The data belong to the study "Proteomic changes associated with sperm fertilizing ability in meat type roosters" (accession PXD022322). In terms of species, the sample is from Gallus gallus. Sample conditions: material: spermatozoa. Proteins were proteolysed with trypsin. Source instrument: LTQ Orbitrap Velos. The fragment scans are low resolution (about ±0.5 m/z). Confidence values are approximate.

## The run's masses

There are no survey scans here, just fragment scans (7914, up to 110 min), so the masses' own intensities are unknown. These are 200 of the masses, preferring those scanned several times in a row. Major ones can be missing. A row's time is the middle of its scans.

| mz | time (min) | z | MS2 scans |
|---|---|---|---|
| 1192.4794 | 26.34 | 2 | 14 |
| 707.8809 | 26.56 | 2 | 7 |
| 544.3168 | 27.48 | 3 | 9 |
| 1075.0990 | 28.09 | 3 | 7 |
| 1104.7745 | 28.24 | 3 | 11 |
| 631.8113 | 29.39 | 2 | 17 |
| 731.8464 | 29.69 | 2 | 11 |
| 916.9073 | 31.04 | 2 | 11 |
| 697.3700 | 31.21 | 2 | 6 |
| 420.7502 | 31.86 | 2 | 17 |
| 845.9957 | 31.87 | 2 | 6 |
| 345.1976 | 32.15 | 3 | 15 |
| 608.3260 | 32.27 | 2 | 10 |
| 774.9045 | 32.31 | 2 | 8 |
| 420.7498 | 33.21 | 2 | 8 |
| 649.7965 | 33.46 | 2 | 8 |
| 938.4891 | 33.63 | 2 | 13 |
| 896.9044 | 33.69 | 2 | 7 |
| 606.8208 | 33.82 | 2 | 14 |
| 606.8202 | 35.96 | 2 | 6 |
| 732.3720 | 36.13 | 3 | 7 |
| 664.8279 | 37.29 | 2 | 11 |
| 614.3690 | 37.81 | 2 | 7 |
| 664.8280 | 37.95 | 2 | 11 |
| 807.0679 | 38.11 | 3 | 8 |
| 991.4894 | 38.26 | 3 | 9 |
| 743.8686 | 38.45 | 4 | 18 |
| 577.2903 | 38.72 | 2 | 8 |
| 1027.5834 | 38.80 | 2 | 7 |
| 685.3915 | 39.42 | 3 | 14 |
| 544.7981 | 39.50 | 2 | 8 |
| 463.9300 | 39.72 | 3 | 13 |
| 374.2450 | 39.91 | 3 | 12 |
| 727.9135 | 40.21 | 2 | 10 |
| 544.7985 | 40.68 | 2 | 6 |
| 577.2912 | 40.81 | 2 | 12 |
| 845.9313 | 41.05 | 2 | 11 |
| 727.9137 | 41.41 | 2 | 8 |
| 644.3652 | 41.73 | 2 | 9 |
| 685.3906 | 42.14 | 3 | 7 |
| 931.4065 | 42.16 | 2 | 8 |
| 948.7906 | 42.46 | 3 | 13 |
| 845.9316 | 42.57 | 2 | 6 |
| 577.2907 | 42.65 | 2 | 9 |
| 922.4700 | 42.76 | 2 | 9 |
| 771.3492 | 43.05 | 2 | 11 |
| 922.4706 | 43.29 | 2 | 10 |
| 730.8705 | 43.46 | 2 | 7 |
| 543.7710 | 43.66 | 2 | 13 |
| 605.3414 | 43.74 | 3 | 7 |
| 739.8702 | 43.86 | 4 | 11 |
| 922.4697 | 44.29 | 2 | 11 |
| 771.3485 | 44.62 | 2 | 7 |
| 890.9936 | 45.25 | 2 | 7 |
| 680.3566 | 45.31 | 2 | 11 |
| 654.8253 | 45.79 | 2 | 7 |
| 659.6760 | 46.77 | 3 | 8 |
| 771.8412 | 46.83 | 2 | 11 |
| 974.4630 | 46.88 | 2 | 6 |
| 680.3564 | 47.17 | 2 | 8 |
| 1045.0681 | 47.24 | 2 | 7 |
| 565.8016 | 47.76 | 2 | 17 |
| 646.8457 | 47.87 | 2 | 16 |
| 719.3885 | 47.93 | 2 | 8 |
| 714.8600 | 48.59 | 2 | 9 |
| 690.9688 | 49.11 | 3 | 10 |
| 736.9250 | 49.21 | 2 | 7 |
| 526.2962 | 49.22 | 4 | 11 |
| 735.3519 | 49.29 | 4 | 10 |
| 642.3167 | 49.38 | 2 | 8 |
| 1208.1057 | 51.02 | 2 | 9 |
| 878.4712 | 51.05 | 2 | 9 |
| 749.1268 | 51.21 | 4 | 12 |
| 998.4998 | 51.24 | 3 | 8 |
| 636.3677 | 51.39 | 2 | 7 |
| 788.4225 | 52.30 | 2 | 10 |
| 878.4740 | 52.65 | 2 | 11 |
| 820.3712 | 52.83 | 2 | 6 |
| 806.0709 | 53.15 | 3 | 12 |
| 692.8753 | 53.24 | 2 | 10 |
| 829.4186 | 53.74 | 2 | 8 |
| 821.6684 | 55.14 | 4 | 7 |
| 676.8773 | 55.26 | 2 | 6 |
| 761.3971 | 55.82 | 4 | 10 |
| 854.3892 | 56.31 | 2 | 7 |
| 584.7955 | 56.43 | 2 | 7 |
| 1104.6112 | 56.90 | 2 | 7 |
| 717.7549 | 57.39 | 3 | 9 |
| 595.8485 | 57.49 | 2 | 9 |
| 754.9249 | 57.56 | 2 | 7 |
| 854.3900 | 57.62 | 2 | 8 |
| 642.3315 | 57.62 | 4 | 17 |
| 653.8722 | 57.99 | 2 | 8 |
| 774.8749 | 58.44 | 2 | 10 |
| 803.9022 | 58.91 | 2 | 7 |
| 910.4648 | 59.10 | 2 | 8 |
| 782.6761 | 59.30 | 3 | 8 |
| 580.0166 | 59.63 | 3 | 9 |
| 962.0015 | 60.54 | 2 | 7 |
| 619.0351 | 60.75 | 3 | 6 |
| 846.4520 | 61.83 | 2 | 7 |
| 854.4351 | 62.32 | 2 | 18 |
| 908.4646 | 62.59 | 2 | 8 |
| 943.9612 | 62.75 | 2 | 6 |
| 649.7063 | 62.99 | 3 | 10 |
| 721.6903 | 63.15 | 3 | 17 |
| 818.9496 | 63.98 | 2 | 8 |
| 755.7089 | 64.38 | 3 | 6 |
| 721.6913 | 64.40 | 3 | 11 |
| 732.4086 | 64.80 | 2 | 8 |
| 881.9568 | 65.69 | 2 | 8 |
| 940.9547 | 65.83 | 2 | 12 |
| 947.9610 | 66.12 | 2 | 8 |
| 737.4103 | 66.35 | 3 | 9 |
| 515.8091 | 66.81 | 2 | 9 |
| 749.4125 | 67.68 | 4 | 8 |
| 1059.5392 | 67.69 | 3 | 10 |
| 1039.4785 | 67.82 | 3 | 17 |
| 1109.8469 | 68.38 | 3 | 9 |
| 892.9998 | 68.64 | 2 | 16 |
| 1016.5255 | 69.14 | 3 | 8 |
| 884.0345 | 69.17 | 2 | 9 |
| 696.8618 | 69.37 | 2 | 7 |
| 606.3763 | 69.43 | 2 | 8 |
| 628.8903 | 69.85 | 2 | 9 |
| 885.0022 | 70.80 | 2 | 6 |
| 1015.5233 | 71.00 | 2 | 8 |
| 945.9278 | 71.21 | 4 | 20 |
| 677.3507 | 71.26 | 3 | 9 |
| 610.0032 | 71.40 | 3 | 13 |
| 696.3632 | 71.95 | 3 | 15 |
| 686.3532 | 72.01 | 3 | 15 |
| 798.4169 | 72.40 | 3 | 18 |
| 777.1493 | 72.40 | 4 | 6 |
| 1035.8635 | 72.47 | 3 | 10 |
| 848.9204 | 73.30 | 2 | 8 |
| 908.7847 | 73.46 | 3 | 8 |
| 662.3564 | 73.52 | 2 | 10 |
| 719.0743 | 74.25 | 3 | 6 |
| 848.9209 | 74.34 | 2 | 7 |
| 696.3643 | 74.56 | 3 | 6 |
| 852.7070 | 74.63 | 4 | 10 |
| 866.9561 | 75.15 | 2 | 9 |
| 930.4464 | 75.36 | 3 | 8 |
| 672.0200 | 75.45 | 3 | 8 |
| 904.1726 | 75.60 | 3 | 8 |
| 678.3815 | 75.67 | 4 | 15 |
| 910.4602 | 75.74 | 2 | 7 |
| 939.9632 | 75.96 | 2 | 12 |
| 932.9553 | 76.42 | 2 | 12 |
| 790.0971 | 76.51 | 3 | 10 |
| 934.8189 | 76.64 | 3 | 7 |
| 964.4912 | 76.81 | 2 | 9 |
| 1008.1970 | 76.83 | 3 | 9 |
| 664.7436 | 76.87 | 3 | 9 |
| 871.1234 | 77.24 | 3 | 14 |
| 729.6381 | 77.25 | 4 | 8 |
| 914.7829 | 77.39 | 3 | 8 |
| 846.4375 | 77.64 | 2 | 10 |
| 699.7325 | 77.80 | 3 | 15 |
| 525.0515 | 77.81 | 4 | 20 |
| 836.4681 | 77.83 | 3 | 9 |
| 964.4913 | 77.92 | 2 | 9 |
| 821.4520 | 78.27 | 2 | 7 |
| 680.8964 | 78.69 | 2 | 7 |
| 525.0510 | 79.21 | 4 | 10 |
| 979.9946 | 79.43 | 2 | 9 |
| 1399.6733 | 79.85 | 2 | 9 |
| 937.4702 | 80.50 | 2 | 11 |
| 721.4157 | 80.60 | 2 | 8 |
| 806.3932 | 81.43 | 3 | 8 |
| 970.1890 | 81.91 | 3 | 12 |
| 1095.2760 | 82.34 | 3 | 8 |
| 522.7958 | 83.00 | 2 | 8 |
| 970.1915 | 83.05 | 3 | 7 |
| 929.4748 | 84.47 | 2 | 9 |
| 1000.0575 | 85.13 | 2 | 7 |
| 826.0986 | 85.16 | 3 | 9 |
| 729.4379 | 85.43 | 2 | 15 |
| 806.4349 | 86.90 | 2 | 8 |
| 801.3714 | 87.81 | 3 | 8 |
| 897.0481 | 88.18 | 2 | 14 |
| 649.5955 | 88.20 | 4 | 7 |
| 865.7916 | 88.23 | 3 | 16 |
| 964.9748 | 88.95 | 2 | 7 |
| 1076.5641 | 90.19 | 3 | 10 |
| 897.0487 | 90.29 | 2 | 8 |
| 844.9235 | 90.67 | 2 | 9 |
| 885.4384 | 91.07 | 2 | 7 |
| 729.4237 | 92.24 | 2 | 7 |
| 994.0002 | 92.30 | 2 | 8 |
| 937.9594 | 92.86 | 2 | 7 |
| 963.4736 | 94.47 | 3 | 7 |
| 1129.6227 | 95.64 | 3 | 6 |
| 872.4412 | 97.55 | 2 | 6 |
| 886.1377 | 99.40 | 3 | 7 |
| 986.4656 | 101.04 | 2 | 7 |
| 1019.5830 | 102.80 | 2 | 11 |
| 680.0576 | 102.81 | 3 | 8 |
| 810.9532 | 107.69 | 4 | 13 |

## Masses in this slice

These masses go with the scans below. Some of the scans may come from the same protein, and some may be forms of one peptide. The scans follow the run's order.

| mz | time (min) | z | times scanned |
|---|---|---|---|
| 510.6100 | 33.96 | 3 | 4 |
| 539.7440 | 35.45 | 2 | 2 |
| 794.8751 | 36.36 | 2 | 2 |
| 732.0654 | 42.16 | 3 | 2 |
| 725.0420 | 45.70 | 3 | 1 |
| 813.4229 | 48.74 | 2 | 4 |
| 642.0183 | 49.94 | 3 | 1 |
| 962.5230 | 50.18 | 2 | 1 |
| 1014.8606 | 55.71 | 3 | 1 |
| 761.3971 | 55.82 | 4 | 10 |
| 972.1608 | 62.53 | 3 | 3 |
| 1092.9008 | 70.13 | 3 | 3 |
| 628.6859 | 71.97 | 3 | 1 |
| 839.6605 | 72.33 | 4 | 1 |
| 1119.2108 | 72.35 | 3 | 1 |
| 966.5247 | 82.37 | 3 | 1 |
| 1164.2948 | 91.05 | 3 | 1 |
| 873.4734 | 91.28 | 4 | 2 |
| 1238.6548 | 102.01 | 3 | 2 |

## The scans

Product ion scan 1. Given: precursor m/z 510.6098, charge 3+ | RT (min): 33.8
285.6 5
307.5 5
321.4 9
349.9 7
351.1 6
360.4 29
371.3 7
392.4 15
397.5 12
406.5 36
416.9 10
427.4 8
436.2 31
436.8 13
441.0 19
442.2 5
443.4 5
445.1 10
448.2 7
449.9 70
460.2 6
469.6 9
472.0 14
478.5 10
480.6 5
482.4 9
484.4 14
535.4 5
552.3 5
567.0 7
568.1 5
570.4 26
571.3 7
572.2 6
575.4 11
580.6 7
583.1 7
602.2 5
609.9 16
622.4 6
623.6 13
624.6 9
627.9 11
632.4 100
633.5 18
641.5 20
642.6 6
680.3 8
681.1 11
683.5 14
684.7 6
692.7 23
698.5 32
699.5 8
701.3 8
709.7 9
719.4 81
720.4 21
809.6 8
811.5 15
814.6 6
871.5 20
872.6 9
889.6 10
Top candidate: KELQAAGLSGDALEK (high, 99%)
Source protein: Glucose-6-phosphate isomerase (GPI, A0A8V0XXA9)
Annotation: b6++ at 321.4; b7++ at 349.9; y7++ at 360.4; b8-H2O++ at 397.5; b8++ at 406.5; y8++ at 416.9; b9-H2O++ at 441.0; b9++ at 449.9; b10++ at 478.5; b4-NH3 at 482.4; b5 at 570.4; y5 at 575.4; y12++ at 580.6; b13++ or y13-H2O++ at 627.9; y6 at 632.4; y6 isotope at 633.5; b6 at 641.5; b6 isotope at 642.6; b14-H2O++ at 683.5; b14++ or y14-H2O++ at 692.7; b7 at 698.5; b7 isotope at 699.5; y7 at 719.4; y7 isotope at 720.4; b8 at 811.5; y8-H2O at 814.6; y9 at 889.6

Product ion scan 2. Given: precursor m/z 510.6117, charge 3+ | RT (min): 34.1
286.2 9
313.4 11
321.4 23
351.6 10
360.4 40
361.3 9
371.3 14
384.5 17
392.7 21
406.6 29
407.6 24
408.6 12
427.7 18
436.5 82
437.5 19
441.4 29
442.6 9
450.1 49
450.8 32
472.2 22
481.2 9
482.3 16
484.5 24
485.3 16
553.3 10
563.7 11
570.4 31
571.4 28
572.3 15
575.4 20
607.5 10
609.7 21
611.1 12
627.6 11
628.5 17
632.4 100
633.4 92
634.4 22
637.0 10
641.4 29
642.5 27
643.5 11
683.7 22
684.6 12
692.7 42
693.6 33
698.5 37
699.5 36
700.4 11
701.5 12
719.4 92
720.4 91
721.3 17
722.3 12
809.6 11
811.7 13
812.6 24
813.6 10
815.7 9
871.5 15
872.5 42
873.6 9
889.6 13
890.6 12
Same precursor as scan 1 and at about the same time. The peaks in common include that scan's b6++, b7, b9++, y5, y6, y7, y7++ and y9.
Top candidate: KELQAAGLSGDALEK (high, 99%)
Source protein: Glucose-6-phosphate isomerase (GPI, A0A8V0XXA9)
Annotation: b6++ at 321.4; y7++ at 360.4; b3 at 371.3; b9++ at 450.1; b4-NH3 at 482.3; b5 at 570.4; y5 at 575.4; y6 at 632.4; y13++ at 637.0; b6 at 641.4; b14++ at 692.7; b7 at 698.5; y14++ at 701.5; y7 at 719.4; y9 at 889.6

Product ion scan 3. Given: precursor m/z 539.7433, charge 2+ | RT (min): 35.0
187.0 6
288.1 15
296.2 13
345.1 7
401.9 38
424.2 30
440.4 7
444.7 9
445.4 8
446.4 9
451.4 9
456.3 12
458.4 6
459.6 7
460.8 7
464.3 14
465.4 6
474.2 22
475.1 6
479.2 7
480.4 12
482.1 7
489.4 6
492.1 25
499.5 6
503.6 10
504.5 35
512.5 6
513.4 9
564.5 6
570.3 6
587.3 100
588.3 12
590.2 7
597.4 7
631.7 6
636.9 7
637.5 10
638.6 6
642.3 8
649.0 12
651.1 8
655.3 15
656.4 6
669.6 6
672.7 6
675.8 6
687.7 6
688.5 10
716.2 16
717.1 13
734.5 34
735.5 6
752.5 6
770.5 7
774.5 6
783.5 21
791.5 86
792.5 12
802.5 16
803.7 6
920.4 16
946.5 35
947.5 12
Top candidate: TGEGFYKYN (high, 99%)
Source protein: Hydroxyacyl-coenzyme A dehydrogenase, mitochondrial (HADH, A0A8V0XIM8)
Annotation: b3 at 288.1; y2 at 296.2; b4 at 345.1; y3 at 424.2; y8-H2O++ at 480.4; y8++ at 489.4; b5 at 492.1; y4-NH3 at 570.3; y4 at 587.3; y4 isotope at 588.3; b6 at 655.3; b6 isotope at 656.4; y5 at 734.5; y5 isotope at 735.5; b7 at 783.5; y6 at 791.5; y6 isotope at 792.5; y7 at 920.4; b8 at 946.5; b8 isotope at 947.5

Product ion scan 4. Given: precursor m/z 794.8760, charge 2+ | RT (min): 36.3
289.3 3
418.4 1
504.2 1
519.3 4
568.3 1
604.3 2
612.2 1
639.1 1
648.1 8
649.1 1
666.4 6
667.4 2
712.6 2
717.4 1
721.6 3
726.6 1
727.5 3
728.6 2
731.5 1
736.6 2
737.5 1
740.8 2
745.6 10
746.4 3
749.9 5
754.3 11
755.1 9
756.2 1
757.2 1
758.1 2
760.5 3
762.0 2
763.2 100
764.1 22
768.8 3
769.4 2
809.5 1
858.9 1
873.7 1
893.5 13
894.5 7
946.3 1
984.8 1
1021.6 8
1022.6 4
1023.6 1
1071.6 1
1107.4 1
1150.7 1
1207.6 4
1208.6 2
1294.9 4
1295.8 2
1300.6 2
Top candidate: M[Oxidation]FSGEKINFTENR (high, 99%)
Source protein: Glucose-6-phosphate isomerase (GPI, A0A8V0XXA9)
Annotation: y2 at 289.3; y4 at 519.3; y10++ at 604.3; y11++ at 648.1; y5 at 666.4; y5 isotope at 667.4; y12++ at 721.6; b7 at 809.5; y7 at 893.5; y7 isotope at 894.5; y8 at 1021.6; y8 isotope at 1022.6; y10 at 1207.6; y10 isotope at 1208.6; b11 at 1300.6

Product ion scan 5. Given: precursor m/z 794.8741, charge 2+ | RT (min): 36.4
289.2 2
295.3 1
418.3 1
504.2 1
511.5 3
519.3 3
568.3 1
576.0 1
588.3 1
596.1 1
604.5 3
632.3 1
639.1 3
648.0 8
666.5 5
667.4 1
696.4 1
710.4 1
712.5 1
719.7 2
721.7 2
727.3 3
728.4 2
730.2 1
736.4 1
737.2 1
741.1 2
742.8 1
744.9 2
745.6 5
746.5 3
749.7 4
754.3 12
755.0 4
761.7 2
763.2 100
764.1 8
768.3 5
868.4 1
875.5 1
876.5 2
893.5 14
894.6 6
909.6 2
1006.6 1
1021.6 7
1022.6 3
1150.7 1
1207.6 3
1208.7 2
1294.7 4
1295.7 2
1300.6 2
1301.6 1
The same precursor as scan 4 and at about the same time. Recurring here: that scan's y4, y5, y7, y8, y10, y10++, y11++ and y12++.
Top candidate: M[Oxidation]FSGEKINFTENR (high, 99%)
Source protein: Glucose-6-phosphate isomerase (GPI, A0A8V0XXA9)
Annotation: y2 at 289.2; y8++ at 511.5; y4 at 519.3; y10++ at 604.5; y11++ at 648.0; y5 at 666.5; y5 isotope at 667.4; y12++ at 721.7; y7 at 893.5; y7 isotope at 894.6; y8 at 1021.6; y8 isotope at 1022.6; y10 at 1207.6; y10 isotope at 1208.7; y11 at 1294.7; y11 isotope at 1295.7; b11 at 1300.6; b11 isotope at 1301.6

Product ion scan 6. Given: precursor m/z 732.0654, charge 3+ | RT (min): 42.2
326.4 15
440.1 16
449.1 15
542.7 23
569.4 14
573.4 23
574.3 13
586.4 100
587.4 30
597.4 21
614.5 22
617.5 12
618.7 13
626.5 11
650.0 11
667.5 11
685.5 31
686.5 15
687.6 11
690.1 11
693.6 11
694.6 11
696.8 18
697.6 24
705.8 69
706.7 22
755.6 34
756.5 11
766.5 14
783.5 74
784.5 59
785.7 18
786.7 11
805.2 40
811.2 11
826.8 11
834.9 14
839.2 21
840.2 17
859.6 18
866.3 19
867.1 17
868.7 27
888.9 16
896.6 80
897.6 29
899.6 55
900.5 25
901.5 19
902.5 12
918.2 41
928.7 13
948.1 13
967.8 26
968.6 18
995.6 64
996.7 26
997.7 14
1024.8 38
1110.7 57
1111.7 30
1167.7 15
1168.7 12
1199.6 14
Top candidate: NRSNTPILVDGKDVVPEVNK (high, 99%)
Source protein: Glucose-6-phosphate isomerase (GPI, A0A8V0XXA9)
Annotation: b8++ at 449.1; b5 at 573.4; y5 at 586.4; y5 isotope at 587.4; y12++ at 650.0; y6 at 685.5; y6 isotope at 686.5; b13++ at 705.8; b14++ at 755.6; b7-NH3 or y7-H2O at 766.5; b7 at 783.5; y7 at 784.5; y7 isotope at 785.7; b15++ at 805.2; b8 at 896.6; b8 isotope at 897.6; y8 at 899.6; y8 isotope at 900.5; b17++ at 918.2; b18++ at 967.8; b9 at 995.6; b9 isotope at 996.7; b19++ at 1024.8; b10 at 1110.7; b10 isotope at 1111.7; b11 at 1167.7; b11 isotope at 1168.7; y11 at 1199.6

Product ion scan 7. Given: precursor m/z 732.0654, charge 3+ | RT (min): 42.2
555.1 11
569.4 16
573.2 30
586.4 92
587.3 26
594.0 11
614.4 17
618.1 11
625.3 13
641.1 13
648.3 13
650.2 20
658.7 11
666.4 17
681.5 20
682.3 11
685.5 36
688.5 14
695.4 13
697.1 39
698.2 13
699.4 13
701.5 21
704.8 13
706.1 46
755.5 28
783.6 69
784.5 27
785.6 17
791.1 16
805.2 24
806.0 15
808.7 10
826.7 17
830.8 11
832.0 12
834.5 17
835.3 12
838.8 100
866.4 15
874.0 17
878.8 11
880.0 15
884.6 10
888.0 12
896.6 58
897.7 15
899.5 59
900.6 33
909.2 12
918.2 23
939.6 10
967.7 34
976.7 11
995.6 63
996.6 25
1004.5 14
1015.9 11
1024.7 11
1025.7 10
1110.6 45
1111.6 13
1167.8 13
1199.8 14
The same precursor as scan 6 and at about the same time. Recurring here: scan 6's b18++, b19++, y5, y6, y7, y8, y11 and y12++.
Top candidate: NRSNTPILVDGKDVVPEVNK (high, 99%)
Source protein: Glucose-6-phosphate isomerase (GPI, A0A8V0XXA9)
Annotation: b5 at 573.2; y5 at 586.4; y5 isotope at 587.3; b12++ at 648.3; y12++ at 650.2; y6 at 685.5; b13-H2O++ at 697.1; b13++ at 706.1; b7 at 783.6; y7 at 784.5; y7 isotope at 785.6; b15++ at 805.2; b8 at 896.6; b8 isotope at 897.7; y8 at 899.5; y8 isotope at 900.6; b17++ at 918.2; b18++ at 967.7; b9 at 995.6; b9 isotope at 996.6; b19++ at 1024.7; b10 at 1110.6; b10 isotope at 1111.6; b11 at 1167.8; y11 at 1199.8

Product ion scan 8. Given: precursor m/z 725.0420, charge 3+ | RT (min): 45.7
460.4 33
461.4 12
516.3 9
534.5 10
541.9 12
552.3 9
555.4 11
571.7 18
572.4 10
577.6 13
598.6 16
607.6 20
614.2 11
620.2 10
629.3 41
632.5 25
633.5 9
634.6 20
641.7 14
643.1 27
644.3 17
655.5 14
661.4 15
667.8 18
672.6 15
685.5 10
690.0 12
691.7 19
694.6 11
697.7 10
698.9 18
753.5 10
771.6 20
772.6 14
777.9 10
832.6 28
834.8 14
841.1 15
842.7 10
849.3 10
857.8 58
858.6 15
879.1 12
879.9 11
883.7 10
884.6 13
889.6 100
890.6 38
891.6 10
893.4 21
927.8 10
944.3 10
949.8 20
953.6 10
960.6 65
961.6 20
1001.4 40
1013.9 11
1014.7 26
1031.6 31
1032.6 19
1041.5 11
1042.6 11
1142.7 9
Compared with scan 2, this peptide measures about 643.29 Da heavier. Recurring here: scan 2's y6 and y9. Shifted by that mass, divided by the ion's charge: that scan's b3 to 1014.7 (b9 here), b6++ to 643.1 (b12++ here), b9++ to 771.6 (b15++ here).
Top candidate: TADEARKELQAAGLSGDALEK (high, 99%)
Source protein: Glucose-6-phosphate isomerase (GPI, A0A8V0XXA9)
Annotation: y4 at 460.4; y4 isotope at 461.4; y11++ at 516.3; b11++ at 607.6; y6 at 632.5; y6 isotope at 633.5; b12++ at 643.1; b15++ at 771.6; y8 at 832.6; b17++ at 857.8; y17++ at 879.1; y9 at 889.6; y9 isotope at 890.6; b19++ at 949.8; y10 at 960.6; y10 isotope at 961.6; y19++ at 1001.4; b9 at 1014.7; y11 at 1031.6; y11 isotope at 1032.6; b10 at 1142.7

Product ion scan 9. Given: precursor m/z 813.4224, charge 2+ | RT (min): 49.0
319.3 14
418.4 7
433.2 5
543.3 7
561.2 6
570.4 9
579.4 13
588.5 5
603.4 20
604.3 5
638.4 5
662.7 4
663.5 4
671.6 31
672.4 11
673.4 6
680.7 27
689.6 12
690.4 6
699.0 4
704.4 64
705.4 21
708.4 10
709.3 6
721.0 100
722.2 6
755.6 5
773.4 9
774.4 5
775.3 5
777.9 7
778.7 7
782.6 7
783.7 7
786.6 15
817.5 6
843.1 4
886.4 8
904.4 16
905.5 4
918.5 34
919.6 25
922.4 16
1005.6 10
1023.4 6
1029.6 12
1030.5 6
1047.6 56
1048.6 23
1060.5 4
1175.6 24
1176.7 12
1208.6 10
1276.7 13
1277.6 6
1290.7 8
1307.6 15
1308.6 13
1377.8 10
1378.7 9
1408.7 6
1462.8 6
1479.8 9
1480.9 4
Top candidate: TFTTQETITNAVTAK (high, 99%)
Source protein: Glucose-6-phosphate isomerase (GPI, A0A8V0XXA9)
Annotation: y3 at 319.3; y4 at 418.4; b4-H2O at 433.2; b5-H2O at 561.2; b5 at 579.4; y11++ at 588.5; y6 at 603.4; y6 isotope at 604.3; y13++ at 689.6; y7 at 704.4; y7 isotope at 705.4; b6 at 708.4; b6 isotope at 709.3; y8 at 817.5; b8-H2O at 904.4; y9 at 918.5; y9 isotope at 919.6; b8 at 922.4; b9-H2O at 1005.6; b9 at 1023.4; y10-H2O at 1029.6; y10 at 1047.6; y10 isotope at 1048.6; y11 at 1175.6; y11 isotope at 1176.7; b11 at 1208.6; y12 at 1276.7; y12 isotope at 1277.6; b12-NH3 at 1290.7; b12 at 1307.6; b12 isotope at 1308.6; y13 at 1377.8; y13 isotope at 1378.7; b13 at 1408.7; b14-NH3 at 1462.8; b14 at 1479.8; b14 isotope at 1480.9

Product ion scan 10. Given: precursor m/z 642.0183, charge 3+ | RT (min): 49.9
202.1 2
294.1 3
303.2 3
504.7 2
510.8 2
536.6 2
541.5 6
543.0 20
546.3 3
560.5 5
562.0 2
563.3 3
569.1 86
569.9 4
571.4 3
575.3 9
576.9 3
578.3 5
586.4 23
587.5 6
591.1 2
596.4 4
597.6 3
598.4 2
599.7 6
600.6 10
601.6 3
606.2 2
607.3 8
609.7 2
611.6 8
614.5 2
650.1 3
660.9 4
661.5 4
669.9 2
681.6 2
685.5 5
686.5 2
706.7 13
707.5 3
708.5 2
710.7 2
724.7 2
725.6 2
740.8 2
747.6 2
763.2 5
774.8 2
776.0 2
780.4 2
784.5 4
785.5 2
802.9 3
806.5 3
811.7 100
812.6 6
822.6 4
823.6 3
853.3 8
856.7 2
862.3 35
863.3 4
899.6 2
Against scan 6, this peptide measures about 270.14 Da lighter. Recurring here: scan 6's y5, y6, y7 and y12++. Shifted by that mass, divided by the ion's charge: that scan's b5 to 303.2 (b3 here), b15++ to 669.9 (b13++ here).
Top candidate: SNTPILVDGKDVVPEVNK (high, 99%)
Source protein: Glucose-6-phosphate isomerase (GPI, A0A8V0XXA9)
Annotation: b3 at 303.2; y10++ at 543.0; y16+++ at 575.3; y5 at 586.4; y5 isotope at 587.5; y11++ at 600.6; y12++ at 650.1; b13++ at 669.9; y6 at 685.5; y6 isotope at 686.5; y13++ at 706.7; b7-H2O at 707.5; y14++ at 763.2; y7 at 784.5; y7 isotope at 785.5; y15++ at 811.7; y16++ at 862.3

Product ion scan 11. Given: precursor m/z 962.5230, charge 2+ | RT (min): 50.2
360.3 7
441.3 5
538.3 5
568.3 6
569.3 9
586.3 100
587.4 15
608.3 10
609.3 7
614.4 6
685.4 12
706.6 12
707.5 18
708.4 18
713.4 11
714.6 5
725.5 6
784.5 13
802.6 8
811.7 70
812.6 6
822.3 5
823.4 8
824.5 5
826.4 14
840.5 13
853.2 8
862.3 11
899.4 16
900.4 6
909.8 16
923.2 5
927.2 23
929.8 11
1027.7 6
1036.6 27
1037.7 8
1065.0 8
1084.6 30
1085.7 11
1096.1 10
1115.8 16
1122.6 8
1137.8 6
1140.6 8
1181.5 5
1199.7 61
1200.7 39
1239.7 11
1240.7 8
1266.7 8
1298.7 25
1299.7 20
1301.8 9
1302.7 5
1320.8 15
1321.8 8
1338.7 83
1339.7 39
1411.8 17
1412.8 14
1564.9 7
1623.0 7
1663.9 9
The same neutral mass as scan 10, at another charge and at about the same time. Recurring here: scan 10's y5, y6, y7, y13++, y15++ and y16++.
Top candidate: SNTPILVDGKDVVPEVNK (high, 99%)
Source protein: Glucose-6-phosphate isomerase (GPI, A0A8V0XXA9)
Annotation: y3 at 360.3; y5-H2O at 568.3; y5-NH3 at 569.3; y5 at 586.3; y5 isotope at 587.4; b6-H2O at 608.3; y6 at 685.4; y13++ at 706.6; b7-H2O at 707.5; b7-NH3 at 708.4; b7 at 725.5; y7 at 784.5; y15-H2O++ at 802.6; y15++ at 811.7; b8-NH3 at 823.4; b8-NH3 isotope at 824.5; b8 at 840.5; y16-H2O++ at 853.2; y16++ at 862.3; y8 at 899.4; y8 isotope at 900.4; y9 at 1027.7; y10 at 1084.6; y10 isotope at 1085.7; b11-H2O at 1122.6; b11 at 1140.6; y11 at 1199.7; y11 isotope at 1200.7; b12 at 1239.7; b12 isotope at 1240.7; y12 at 1298.7; y12 isotope at 1299.7; b13 at 1338.7; b13 isotope at 1339.7; y13 at 1411.8; y13 isotope at 1412.8; b15 at 1564.9; b16 at 1663.9

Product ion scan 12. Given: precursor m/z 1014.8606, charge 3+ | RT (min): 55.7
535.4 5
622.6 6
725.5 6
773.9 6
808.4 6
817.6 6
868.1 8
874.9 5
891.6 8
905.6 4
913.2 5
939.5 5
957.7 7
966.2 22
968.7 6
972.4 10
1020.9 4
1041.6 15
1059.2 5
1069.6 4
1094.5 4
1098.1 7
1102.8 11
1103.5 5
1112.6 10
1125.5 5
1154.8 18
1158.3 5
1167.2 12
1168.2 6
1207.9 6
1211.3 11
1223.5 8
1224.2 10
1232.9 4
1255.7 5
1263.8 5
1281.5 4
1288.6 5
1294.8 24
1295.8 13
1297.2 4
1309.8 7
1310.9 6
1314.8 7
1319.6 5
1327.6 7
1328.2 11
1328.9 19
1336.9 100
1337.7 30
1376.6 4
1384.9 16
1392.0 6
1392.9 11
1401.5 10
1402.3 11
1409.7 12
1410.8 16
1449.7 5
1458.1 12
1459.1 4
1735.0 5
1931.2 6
Top candidate: KIEPELESDAPVTSHDSSTNGLISFIKK (high, 99%)
Source protein: Glucose-6-phosphate isomerase (GPI, A0A8V0XXA9)
Annotation: y4 at 535.4; y5 at 622.6; y14++ at 773.9; y16++ at 868.1; b16++ at 874.9; y25+++ at 891.6; y8 at 905.6; y18++ at 966.2; y27+++ at 972.4; b9 at 1041.6; y20++ at 1059.2; b20++ at 1069.6; b10-H2O at 1094.5; b21++ at 1098.1; y21++ or y10-H2O at 1102.8; b10 at 1112.6; b22++ at 1154.8; y22-H2O++ at 1158.3; y22++ at 1167.2; y11 at 1207.9; b23++ at 1211.3; y23++ at 1223.5; y12 at 1294.8; y12 isotope at 1295.8; y25++ at 1336.9; b26++ at 1384.9; y26++ at 1401.5; y13 or b13 at 1409.7; y27++ at 1458.1; y16 at 1735.0; y18 at 1931.2

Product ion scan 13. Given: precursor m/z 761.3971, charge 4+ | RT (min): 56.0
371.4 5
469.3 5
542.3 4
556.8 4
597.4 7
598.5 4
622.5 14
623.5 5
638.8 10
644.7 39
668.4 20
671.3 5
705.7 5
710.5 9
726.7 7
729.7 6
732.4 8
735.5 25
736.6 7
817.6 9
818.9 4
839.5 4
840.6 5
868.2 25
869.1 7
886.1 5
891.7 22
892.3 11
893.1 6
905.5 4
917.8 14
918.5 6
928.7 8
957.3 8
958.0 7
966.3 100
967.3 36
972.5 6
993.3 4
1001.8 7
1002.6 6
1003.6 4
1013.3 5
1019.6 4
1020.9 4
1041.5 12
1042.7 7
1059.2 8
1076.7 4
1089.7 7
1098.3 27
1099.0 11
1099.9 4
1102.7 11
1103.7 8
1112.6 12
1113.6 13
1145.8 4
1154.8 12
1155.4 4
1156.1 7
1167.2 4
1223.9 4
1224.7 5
Same neutral mass as scan 12, in a different charge state and at about the same time. The peaks in common include scan 12's b21++, b22++, y5, y16++, y20++, y22++, y23++ and y25+++.
Top candidate: KIEPELESDAPVTSHDSSTNGLISFIKK (high, 99%)
Source protein: Glucose-6-phosphate isomerase (GPI, A0A8V0XXA9)
Annotation: b5 at 597.4; y5 at 622.5; y5 isotope at 623.5; y18+++ at 644.7; y19+++ at 668.4; b6 at 710.5; y6 at 735.5; y6 isotope at 736.6; y15++ or b15++ at 817.6; b7 at 839.5; y16++ at 868.2; y25+++ at 891.7; b17++ at 918.5; y18++ or b27+++ at 966.3; b9 at 1041.5; b9 isotope at 1042.7; y20++ at 1059.2; b21++ at 1098.3; y21++ or y10-H2O at 1102.7; b10 at 1112.6; b22++ at 1154.8; y22++ at 1167.2; y23++ at 1223.9

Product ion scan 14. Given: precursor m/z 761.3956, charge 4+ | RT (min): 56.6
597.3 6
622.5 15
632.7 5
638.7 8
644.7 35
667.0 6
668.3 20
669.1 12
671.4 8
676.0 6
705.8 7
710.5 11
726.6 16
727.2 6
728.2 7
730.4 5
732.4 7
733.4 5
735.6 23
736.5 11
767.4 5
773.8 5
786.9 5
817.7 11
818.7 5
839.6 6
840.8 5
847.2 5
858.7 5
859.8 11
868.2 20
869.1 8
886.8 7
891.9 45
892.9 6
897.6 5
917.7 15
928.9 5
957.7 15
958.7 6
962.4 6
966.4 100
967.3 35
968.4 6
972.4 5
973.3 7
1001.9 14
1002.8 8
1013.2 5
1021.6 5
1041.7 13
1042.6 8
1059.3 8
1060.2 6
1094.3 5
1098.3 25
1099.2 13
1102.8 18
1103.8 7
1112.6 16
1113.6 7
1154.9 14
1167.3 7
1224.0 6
Same precursor as scan 13. Shared peaks include scan 13's y5, y6, y16++, y18+++, y19+++, y20++, y22++ and y25+++.
Top candidate: KIEPELESDAPVTSHDSSTNGLISFIKK (high, 99%)
Source protein: Glucose-6-phosphate isomerase (GPI, A0A8V0XXA9)
Annotation: b5 at 597.3; y5 at 622.5; y18+++ at 644.7; y19+++ at 668.3; b6 at 710.5; y6 at 735.6; y6 isotope at 736.5; y15++ or b15++ at 817.7; b7 at 839.6; y16++ at 868.2; y25+++ at 891.9; y17++ at 917.7; y18++ or b27+++ at 966.4; y19++ at 1001.9; b9 at 1041.7; b9 isotope at 1042.6; y20++ at 1059.3; b21++ at 1098.3; y21++ or y10-H2O at 1102.8; b10 at 1112.6; b10 isotope at 1113.6; b22++ at 1154.9; y22++ at 1167.3

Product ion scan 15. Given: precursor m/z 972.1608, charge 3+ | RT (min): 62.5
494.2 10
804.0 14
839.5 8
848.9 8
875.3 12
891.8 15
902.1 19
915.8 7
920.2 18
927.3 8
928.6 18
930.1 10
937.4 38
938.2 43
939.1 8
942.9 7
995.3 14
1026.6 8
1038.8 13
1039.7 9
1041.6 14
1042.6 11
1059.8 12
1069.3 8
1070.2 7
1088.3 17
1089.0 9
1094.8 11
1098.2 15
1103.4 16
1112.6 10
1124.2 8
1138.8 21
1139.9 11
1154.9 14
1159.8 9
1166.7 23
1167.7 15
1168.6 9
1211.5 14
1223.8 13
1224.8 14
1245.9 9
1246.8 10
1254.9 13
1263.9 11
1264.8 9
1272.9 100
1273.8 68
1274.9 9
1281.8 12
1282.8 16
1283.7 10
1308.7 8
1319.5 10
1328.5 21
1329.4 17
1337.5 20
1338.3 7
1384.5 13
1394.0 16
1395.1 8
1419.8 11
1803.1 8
Compared with scan 14, this peptide measures about 128.09 Da lighter. The peaks in common include scan 14's b7, b9, b10, b21++ and b22++. Moved by the same mass, divided by the ion's charge: scan 14's y5 to 494.2 (y4 here), y16++ to 804.0 (y15++ here), y19++ to 937.4 (y18++ here), y20++ to 995.3 (y19++ here), y22++ to 1103.4 (y21++ here).
Top candidate: KIEPELESDAPVTSHDSSTNGLISFIK (high, 99%)
Source protein: Glucose-6-phosphate isomerase (GPI, A0A8V0XXA9)
Annotation: y4 at 494.2; y15++ at 804.0; b7 at 839.5; y24+++ at 848.9; b16++ at 875.3; y8 at 891.8; y17++ at 902.1; y18-H2O++ at 928.6; y18++ at 937.4; y19++ at 995.3; y20++ at 1038.8; b9 at 1041.6; b9 isotope at 1042.6; b20++ at 1069.3; b21-H2O++ at 1089.0; b21++ at 1098.2; y21++ at 1103.4; b10 at 1112.6; b22++ at 1154.9; y22++ at 1159.8; y11 at 1166.7; y11 isotope at 1167.7; b23++ at 1211.5; b24++ at 1254.9; y24++ at 1272.9; y12 at 1281.8; b12 at 1308.7; b25++ or y25-H2O++ at 1328.5; y25++ at 1337.5; y26++ at 1394.0; y17 at 1803.1

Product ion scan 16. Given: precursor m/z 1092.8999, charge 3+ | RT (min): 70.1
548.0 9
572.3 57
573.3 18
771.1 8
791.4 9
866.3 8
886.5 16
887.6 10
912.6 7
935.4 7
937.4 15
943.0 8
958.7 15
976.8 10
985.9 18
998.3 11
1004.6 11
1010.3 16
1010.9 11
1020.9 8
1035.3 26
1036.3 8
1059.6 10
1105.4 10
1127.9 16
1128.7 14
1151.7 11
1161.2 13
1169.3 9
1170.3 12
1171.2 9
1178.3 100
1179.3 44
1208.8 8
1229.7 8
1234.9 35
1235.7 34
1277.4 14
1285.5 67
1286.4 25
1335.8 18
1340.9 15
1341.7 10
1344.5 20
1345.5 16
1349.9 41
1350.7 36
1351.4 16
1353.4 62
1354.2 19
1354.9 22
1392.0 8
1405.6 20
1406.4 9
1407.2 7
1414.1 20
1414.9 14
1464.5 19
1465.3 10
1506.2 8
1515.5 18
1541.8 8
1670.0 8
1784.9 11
Top candidate: TFTTQETITNAVTAKEWFLHAAKDPSAVAK (high, 99%)
Source protein: Glucose-6-phosphate isomerase (GPI, A0A8V0XXA9)
Annotation: y11++ at 548.0; y6 at 572.3; y6 isotope at 573.3; y14++ at 771.1; b7-H2O at 791.4; y9 at 886.5; y9 isotope at 887.6; y17++ at 935.4; y26+++ at 943.0; y27+++ or y18-H2O++ at 976.8; y18++ at 985.9; y28+++ at 1010.3; b28+++ at 1020.9; y19++ at 1035.3; y29+++ at 1059.6; y21++ at 1127.9; b20-H2O++ at 1151.7; y22-H2O++ at 1169.3; y22++ at 1178.3; b11 at 1208.8; y23++ at 1234.9; y24++ at 1285.5; y25-H2O++ at 1340.9; b24-H2O++ at 1344.5; y25++ at 1349.9; b24++ at 1353.4; y13 at 1354.9; y26++ at 1414.1; y27++ at 1464.5; y15 at 1670.0

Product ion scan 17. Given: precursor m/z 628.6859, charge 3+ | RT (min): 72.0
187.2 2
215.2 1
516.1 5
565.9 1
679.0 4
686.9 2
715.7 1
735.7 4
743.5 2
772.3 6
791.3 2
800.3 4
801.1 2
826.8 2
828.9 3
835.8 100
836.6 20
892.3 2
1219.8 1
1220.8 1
Top candidate: TLAELHPETTLFIIASK (fairly high, 90%)
Source protein: Glucose-6-phosphate isomerase (GPI, A0A8V0XXA9)
Annotation: y12++ at 679.0; y13++ at 735.7; y14++ at 800.3; y15++ at 835.8

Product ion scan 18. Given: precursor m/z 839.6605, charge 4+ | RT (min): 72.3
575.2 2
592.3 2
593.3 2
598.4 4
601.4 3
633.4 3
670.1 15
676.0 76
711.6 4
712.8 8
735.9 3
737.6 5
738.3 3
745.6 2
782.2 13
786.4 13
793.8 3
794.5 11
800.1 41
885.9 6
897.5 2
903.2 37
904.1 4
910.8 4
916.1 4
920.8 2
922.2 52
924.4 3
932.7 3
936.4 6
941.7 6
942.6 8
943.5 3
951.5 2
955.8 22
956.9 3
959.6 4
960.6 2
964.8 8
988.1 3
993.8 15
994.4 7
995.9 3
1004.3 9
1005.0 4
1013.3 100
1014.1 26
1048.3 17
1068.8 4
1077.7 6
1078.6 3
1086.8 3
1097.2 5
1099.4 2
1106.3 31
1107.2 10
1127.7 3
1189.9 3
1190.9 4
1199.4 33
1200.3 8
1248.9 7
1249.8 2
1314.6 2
Top candidate: VDYNTGPIVWGEPGTNGQHAFYQLIHQGTR (high, 99%)
Source protein: Glucose-6-phosphate isomerase (GPI, A0A8V0XXA9)
Annotation: b5-H2O at 575.2; y5 at 598.4; y18+++ at 676.0; y21+++ or y13++ at 800.1; y24+++ at 903.2; y25+++ at 922.2; b9-NH3 at 942.6; y26+++ or y17-H2O++ at 955.8; y27+++ at 993.8; y18-H2O++ at 1004.3; y18++ at 1013.3; y19++ at 1077.7; y20++ at 1106.3; y21++ at 1199.4

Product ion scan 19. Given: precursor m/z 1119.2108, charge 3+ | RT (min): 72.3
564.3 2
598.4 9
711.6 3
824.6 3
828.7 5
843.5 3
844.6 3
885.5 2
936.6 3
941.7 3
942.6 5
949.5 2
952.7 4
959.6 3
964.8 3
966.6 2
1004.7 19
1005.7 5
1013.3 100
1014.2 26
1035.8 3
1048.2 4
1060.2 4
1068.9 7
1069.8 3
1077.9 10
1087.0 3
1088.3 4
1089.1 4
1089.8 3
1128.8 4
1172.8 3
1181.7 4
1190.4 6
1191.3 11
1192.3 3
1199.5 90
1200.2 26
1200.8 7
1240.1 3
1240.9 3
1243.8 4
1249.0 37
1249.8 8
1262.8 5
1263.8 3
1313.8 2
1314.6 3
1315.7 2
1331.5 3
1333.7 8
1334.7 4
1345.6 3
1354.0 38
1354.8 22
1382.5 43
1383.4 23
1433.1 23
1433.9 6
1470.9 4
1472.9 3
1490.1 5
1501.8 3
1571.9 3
The same neutral mass as scan 18, in a different charge state and at about the same time. Shared peaks include scan 18's y5, y18++, y19++ and y21++.
Top candidate: VDYNTGPIVWGEPGTNGQHAFYQLIHQGTR (high, 99%)
Source protein: Glucose-6-phosphate isomerase (GPI, A0A8V0XXA9)
Annotation: y5 at 598.4; y6 at 711.6; y7 at 824.6; b8-NH3 at 843.5; y15++ at 885.5; b9-NH3 at 942.6; y8 at 952.7; b9 at 959.6; y17++ at 964.8; y18++ at 1013.3; y19++ at 1077.9; y21++ at 1199.5; y22++ at 1249.0; y10 at 1262.8; y10 isotope at 1263.8; y11 at 1333.7; y11 isotope at 1334.7; y24++ at 1354.0; y25++ at 1382.5; y26++ at 1433.1; y12 at 1470.9; y27++ at 1490.1

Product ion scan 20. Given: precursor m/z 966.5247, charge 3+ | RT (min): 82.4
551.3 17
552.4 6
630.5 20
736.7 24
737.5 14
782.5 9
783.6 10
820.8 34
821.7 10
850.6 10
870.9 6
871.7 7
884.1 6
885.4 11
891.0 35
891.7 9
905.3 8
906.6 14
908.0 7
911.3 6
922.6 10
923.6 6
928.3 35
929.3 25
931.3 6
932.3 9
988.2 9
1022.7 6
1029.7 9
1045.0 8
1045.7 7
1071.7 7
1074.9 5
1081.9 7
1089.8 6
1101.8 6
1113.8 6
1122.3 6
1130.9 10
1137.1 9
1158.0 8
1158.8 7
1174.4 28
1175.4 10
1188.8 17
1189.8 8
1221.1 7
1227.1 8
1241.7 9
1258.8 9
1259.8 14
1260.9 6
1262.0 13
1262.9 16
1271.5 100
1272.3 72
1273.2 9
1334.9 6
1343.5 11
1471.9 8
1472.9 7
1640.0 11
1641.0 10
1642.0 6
Top candidate: DLKPENLLYATPAPDAPLKIADFGLSK (high, 99%)
Source protein: Calcium/calmodulin-dependent protein kinase type IV (Q3YAU1)
Annotation: y5 at 551.3; y5 isotope at 552.4; y14++ at 736.7; y7 at 737.5; a7 at 782.5; y16++ at 820.8; y8 at 850.6; y17++ at 870.9; y25+++ at 891.0; y18++ or b8-NH3 at 906.6; y26+++ at 928.3; y19++ at 988.2; b22++ at 1174.4; y11 at 1188.8; y11 isotope at 1189.8; b11-NH3 at 1241.7; b11 at 1258.8; y12 at 1259.8; y12 isotope at 1260.9; y24++ at 1271.5; y14 at 1471.9; y14 isotope at 1472.9; y16 at 1640.0; y16 isotope at 1641.0

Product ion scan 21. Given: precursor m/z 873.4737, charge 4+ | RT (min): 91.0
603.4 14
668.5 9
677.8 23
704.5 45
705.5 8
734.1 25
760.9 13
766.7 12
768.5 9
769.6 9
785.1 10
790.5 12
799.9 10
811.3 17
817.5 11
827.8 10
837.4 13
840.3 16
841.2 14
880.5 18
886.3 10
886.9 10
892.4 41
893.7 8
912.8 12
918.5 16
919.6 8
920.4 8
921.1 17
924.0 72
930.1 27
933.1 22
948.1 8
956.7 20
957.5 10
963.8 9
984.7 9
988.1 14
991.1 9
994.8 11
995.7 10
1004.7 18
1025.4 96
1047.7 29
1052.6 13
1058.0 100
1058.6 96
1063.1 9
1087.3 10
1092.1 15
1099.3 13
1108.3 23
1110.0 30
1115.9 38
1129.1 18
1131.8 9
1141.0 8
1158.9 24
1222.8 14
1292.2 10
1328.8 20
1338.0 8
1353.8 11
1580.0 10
Against scan 9, this peptide measures about 1865.04 Da heavier. Recurring here: scan 9's y6, y7, y8, y9 and y10.
Top candidate: TLAELHPETTLFIIASKTFTTQETITNAVTAK (high, 99%)
Source protein: Glucose-6-phosphate isomerase (GPI, A0A8V0XXA9)
Annotation: y6 at 603.4; y7 at 704.5; y7 isotope at 705.5; b13++ at 734.1; b14++ at 790.5; y8 at 817.5; b24+++ at 892.4; y9 at 918.5; y9 isotope at 919.6; y17++ at 921.1; b25+++ at 930.1; y18++ at 956.7; b28+++ at 1025.4; y10 at 1047.7; b19++ at 1058.0; b29+++ at 1058.6; b20-H2O++ at 1099.3; b20++ at 1108.3; b31+++ at 1115.9; b21++ at 1158.9; b22++ at 1222.8; b24++ at 1338.0; b12 at 1353.8; b14 at 1580.0

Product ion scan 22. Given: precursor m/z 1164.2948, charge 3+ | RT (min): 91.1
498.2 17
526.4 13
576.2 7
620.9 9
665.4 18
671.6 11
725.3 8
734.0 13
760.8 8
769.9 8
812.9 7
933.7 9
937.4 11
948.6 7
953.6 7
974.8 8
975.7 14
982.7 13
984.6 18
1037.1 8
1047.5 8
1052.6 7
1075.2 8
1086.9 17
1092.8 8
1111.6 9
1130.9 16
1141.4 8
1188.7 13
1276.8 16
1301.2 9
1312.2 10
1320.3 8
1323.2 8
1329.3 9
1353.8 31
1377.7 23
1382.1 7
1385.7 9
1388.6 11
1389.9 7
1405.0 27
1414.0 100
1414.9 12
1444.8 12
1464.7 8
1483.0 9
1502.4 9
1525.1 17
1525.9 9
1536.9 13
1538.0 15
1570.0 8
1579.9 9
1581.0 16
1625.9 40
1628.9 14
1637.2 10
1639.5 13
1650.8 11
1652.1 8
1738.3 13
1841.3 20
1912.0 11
Same neutral mass as scan 21, in a different charge state and at about the same time. Shared peaks include that scan's b12, b13++, b14 and y10.
Top candidate: TLAELHPETTLFIIASKTFTTQETITNAVTAK (fairly high, 90%)
Source protein: Glucose-6-phosphate isomerase (GPI, A0A8V0XXA9)
Annotation: b6 at 665.4; b13++ at 734.0; b17++ at 933.7; y10 at 1047.5; y31+++ at 1130.9; b11-H2O at 1188.7; y12 at 1276.8; b12 at 1353.8; y13 at 1377.7; y26-H2O++ at 1405.0; y26++ at 1414.0; b26++ at 1444.8; y14 at 1525.1; y14 isotope at 1525.9; b14 at 1579.9; y15 at 1625.9; y17 at 1841.3; y18 at 1912.0

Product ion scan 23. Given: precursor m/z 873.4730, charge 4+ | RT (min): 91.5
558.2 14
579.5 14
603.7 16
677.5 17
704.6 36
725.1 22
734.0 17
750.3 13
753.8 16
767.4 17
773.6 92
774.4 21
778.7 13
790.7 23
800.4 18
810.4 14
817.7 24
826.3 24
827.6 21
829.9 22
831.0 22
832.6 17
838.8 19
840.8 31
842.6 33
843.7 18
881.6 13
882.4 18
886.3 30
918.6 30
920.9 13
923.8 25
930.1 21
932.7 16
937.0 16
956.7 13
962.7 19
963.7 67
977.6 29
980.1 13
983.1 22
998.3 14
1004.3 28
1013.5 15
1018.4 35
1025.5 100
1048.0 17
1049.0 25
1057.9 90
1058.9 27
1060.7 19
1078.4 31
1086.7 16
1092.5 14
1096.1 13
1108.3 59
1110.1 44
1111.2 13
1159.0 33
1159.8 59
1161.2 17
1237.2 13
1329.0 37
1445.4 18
The same precursor as scan 21. The peaks in common include that scan's b20++, b21++, b28+++, y6, y7, y8, y9 and y18++.
Top candidate: TLAELHPETTLFIIASKTFTTQETITNAVTAK (fairly high, 90%)
Source protein: Glucose-6-phosphate isomerase (GPI, A0A8V0XXA9)
Annotation: y6 at 603.7; b12++ at 677.5; y7 at 704.6; b13++ at 734.0; b14++ at 790.7; y8 at 817.7; b15++ at 826.3; y9 at 918.6; y18++ at 956.7; b26+++ at 963.7; y19++ at 1013.5; b28+++ at 1025.5; b19++ at 1057.9; b20++ at 1108.3; b21++ at 1159.0; b24-H2O++ at 1329.0

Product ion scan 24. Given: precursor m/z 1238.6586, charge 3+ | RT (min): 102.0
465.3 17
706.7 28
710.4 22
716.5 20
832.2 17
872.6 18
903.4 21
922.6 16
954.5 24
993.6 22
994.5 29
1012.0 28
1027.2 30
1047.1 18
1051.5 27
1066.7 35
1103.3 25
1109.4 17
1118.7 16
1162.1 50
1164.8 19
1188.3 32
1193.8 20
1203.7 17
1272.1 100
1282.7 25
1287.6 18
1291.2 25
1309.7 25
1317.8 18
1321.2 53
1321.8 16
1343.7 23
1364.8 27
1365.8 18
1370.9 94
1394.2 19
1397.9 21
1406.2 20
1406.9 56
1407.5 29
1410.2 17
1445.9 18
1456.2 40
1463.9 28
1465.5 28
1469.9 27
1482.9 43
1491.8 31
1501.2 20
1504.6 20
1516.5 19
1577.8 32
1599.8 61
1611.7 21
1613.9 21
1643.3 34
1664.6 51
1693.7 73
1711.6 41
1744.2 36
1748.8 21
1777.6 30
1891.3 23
Top candidate: NLTTSTDAVAVVHSTDLVIEAIVENQEIKSELFK (fairly high, 90%)
Source protein: Hydroxyacyl-coenzyme A dehydrogenase, mitochondrial (HADH, A0A8V0XIM8)
Annotation: b7-NH3 at 716.5; b9 at 903.4; y8 at 993.6; y18++ at 1051.5; y29+++ at 1066.7; y19++ at 1109.4; y22++ at 1272.1; b13 at 1309.7; y23++ at 1321.2; y11 at 1364.8; y11 isotope at 1365.8; y24++ at 1370.9; y25++ at 1406.2; y26++ at 1456.2; y12 at 1463.9; y29++ at 1599.8; y30++ at 1643.3; y31++ at 1693.7; y32++ at 1744.2

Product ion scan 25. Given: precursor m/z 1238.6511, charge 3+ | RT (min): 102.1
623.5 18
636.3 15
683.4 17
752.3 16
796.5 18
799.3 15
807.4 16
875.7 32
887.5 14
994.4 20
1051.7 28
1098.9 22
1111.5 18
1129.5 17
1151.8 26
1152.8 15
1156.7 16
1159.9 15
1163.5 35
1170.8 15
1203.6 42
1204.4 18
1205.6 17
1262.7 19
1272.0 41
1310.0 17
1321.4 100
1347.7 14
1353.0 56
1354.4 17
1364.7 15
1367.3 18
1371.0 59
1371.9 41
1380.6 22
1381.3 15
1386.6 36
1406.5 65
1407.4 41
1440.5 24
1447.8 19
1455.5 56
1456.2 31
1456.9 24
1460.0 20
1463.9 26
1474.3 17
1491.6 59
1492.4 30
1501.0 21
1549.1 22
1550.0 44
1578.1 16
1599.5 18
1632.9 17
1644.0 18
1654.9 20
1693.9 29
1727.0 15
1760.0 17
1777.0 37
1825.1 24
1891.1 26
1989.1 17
The same precursor as scan 24 and at about the same time. Recurring here: that scan's y12, y18++, y22++, y23++, y24++, y25++, y26++ and y29++.
Top candidate: NLTTSTDAVAVVHSTDLVIEAIVENQEIKSELFK (high, 99%)
Source protein: Hydroxyacyl-coenzyme A dehydrogenase, mitochondrial (HADH, A0A8V0XIM8)
Annotation: y5 at 623.5; b16++ at 807.4; y18++ at 1051.7; y31+++ at 1129.5; y20++ at 1159.9; y21++ at 1203.6; y22++ at 1272.0; b13 at 1310.0; y23++ at 1321.4; y11-NH3 at 1347.7; y11 at 1364.7; y24++ at 1371.0; y25++ at 1406.5; y26++ at 1456.2; y12 at 1463.9; y27++ at 1491.6; y28++ at 1549.1; y29++ at 1599.5; y15-NH3 at 1760.0; y15 at 1777.0; b18 at 1825.1; y17 at 1989.1

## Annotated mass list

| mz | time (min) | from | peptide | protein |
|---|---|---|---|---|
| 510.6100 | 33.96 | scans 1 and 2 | KELQAAGLSGDALEK | GPI |
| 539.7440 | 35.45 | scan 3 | TGEGFYKYN | HADH |
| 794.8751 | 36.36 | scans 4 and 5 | M[Oxidation]FSGEKINFTENR | GPI |
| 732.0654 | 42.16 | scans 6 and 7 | NRSNTPILVDGKDVVPEVNK | GPI |
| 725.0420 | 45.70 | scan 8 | TADEARKELQAAGLSGDALEK | GPI |
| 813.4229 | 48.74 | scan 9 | TFTTQETITNAVTAK | GPI |
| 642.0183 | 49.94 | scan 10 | SNTPILVDGKDVVPEVNK | GPI |
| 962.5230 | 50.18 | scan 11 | SNTPILVDGKDVVPEVNK | GPI |
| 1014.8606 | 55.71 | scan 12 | KIEPELESDAPVTSHDSSTNGLISFIKK | GPI |
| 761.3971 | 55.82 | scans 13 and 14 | KIEPELESDAPVTSHDSSTNGLISFIKK | GPI |
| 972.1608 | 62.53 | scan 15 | KIEPELESDAPVTSHDSSTNGLISFIK | GPI |
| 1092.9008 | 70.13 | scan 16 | TFTTQETITNAVTAKEWFLHAAKDPSAVAK | GPI |
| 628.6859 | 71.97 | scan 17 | TLAELHPETTLFIIASK | GPI |
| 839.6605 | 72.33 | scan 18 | VDYNTGPIVWGEPGTNGQHAFYQLIHQGTR | GPI |
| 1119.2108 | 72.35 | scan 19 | VDYNTGPIVWGEPGTNGQHAFYQLIHQGTR | GPI |
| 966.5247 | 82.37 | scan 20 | DLKPENLLYATPAPDAPLKIADFGLSK | Calcium/calmodulin-dependent protein kinase type IV (Q3YAU1) |
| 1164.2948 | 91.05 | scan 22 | TLAELHPETTLFIIASKTFTTQETITNAVTAK | GPI |
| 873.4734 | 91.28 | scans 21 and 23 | TLAELHPETTLFIIASKTFTTQETITNAVTAK | GPI |
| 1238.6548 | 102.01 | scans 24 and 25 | NLTTSTDAVAVVHSTDLVIEAIVENQEIKSELFK | HADH |

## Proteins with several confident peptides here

- Scans 1, 2, 4, 5, 6, 7, 8, 9, 10, 11, 12, 13, 14, 15, 16, 17, 18, 19, 21, 22 and 23: 12 peptides of Glucose-6-phosphate isomerase (GPI, A0A8V0XXA9). These scans cover residues 83-95, 104-123, 194-240, 373-402, 443-463 and 526-553 of its 556 residues.
- Scans 3, 24 and 25: 2 peptides of Hydroxyacyl-coenzyme A dehydrogenase, mitochondrial (HADH, A0A8V0XIM8). These scans cover residues 167-200 and 374-382 of its 382 residues.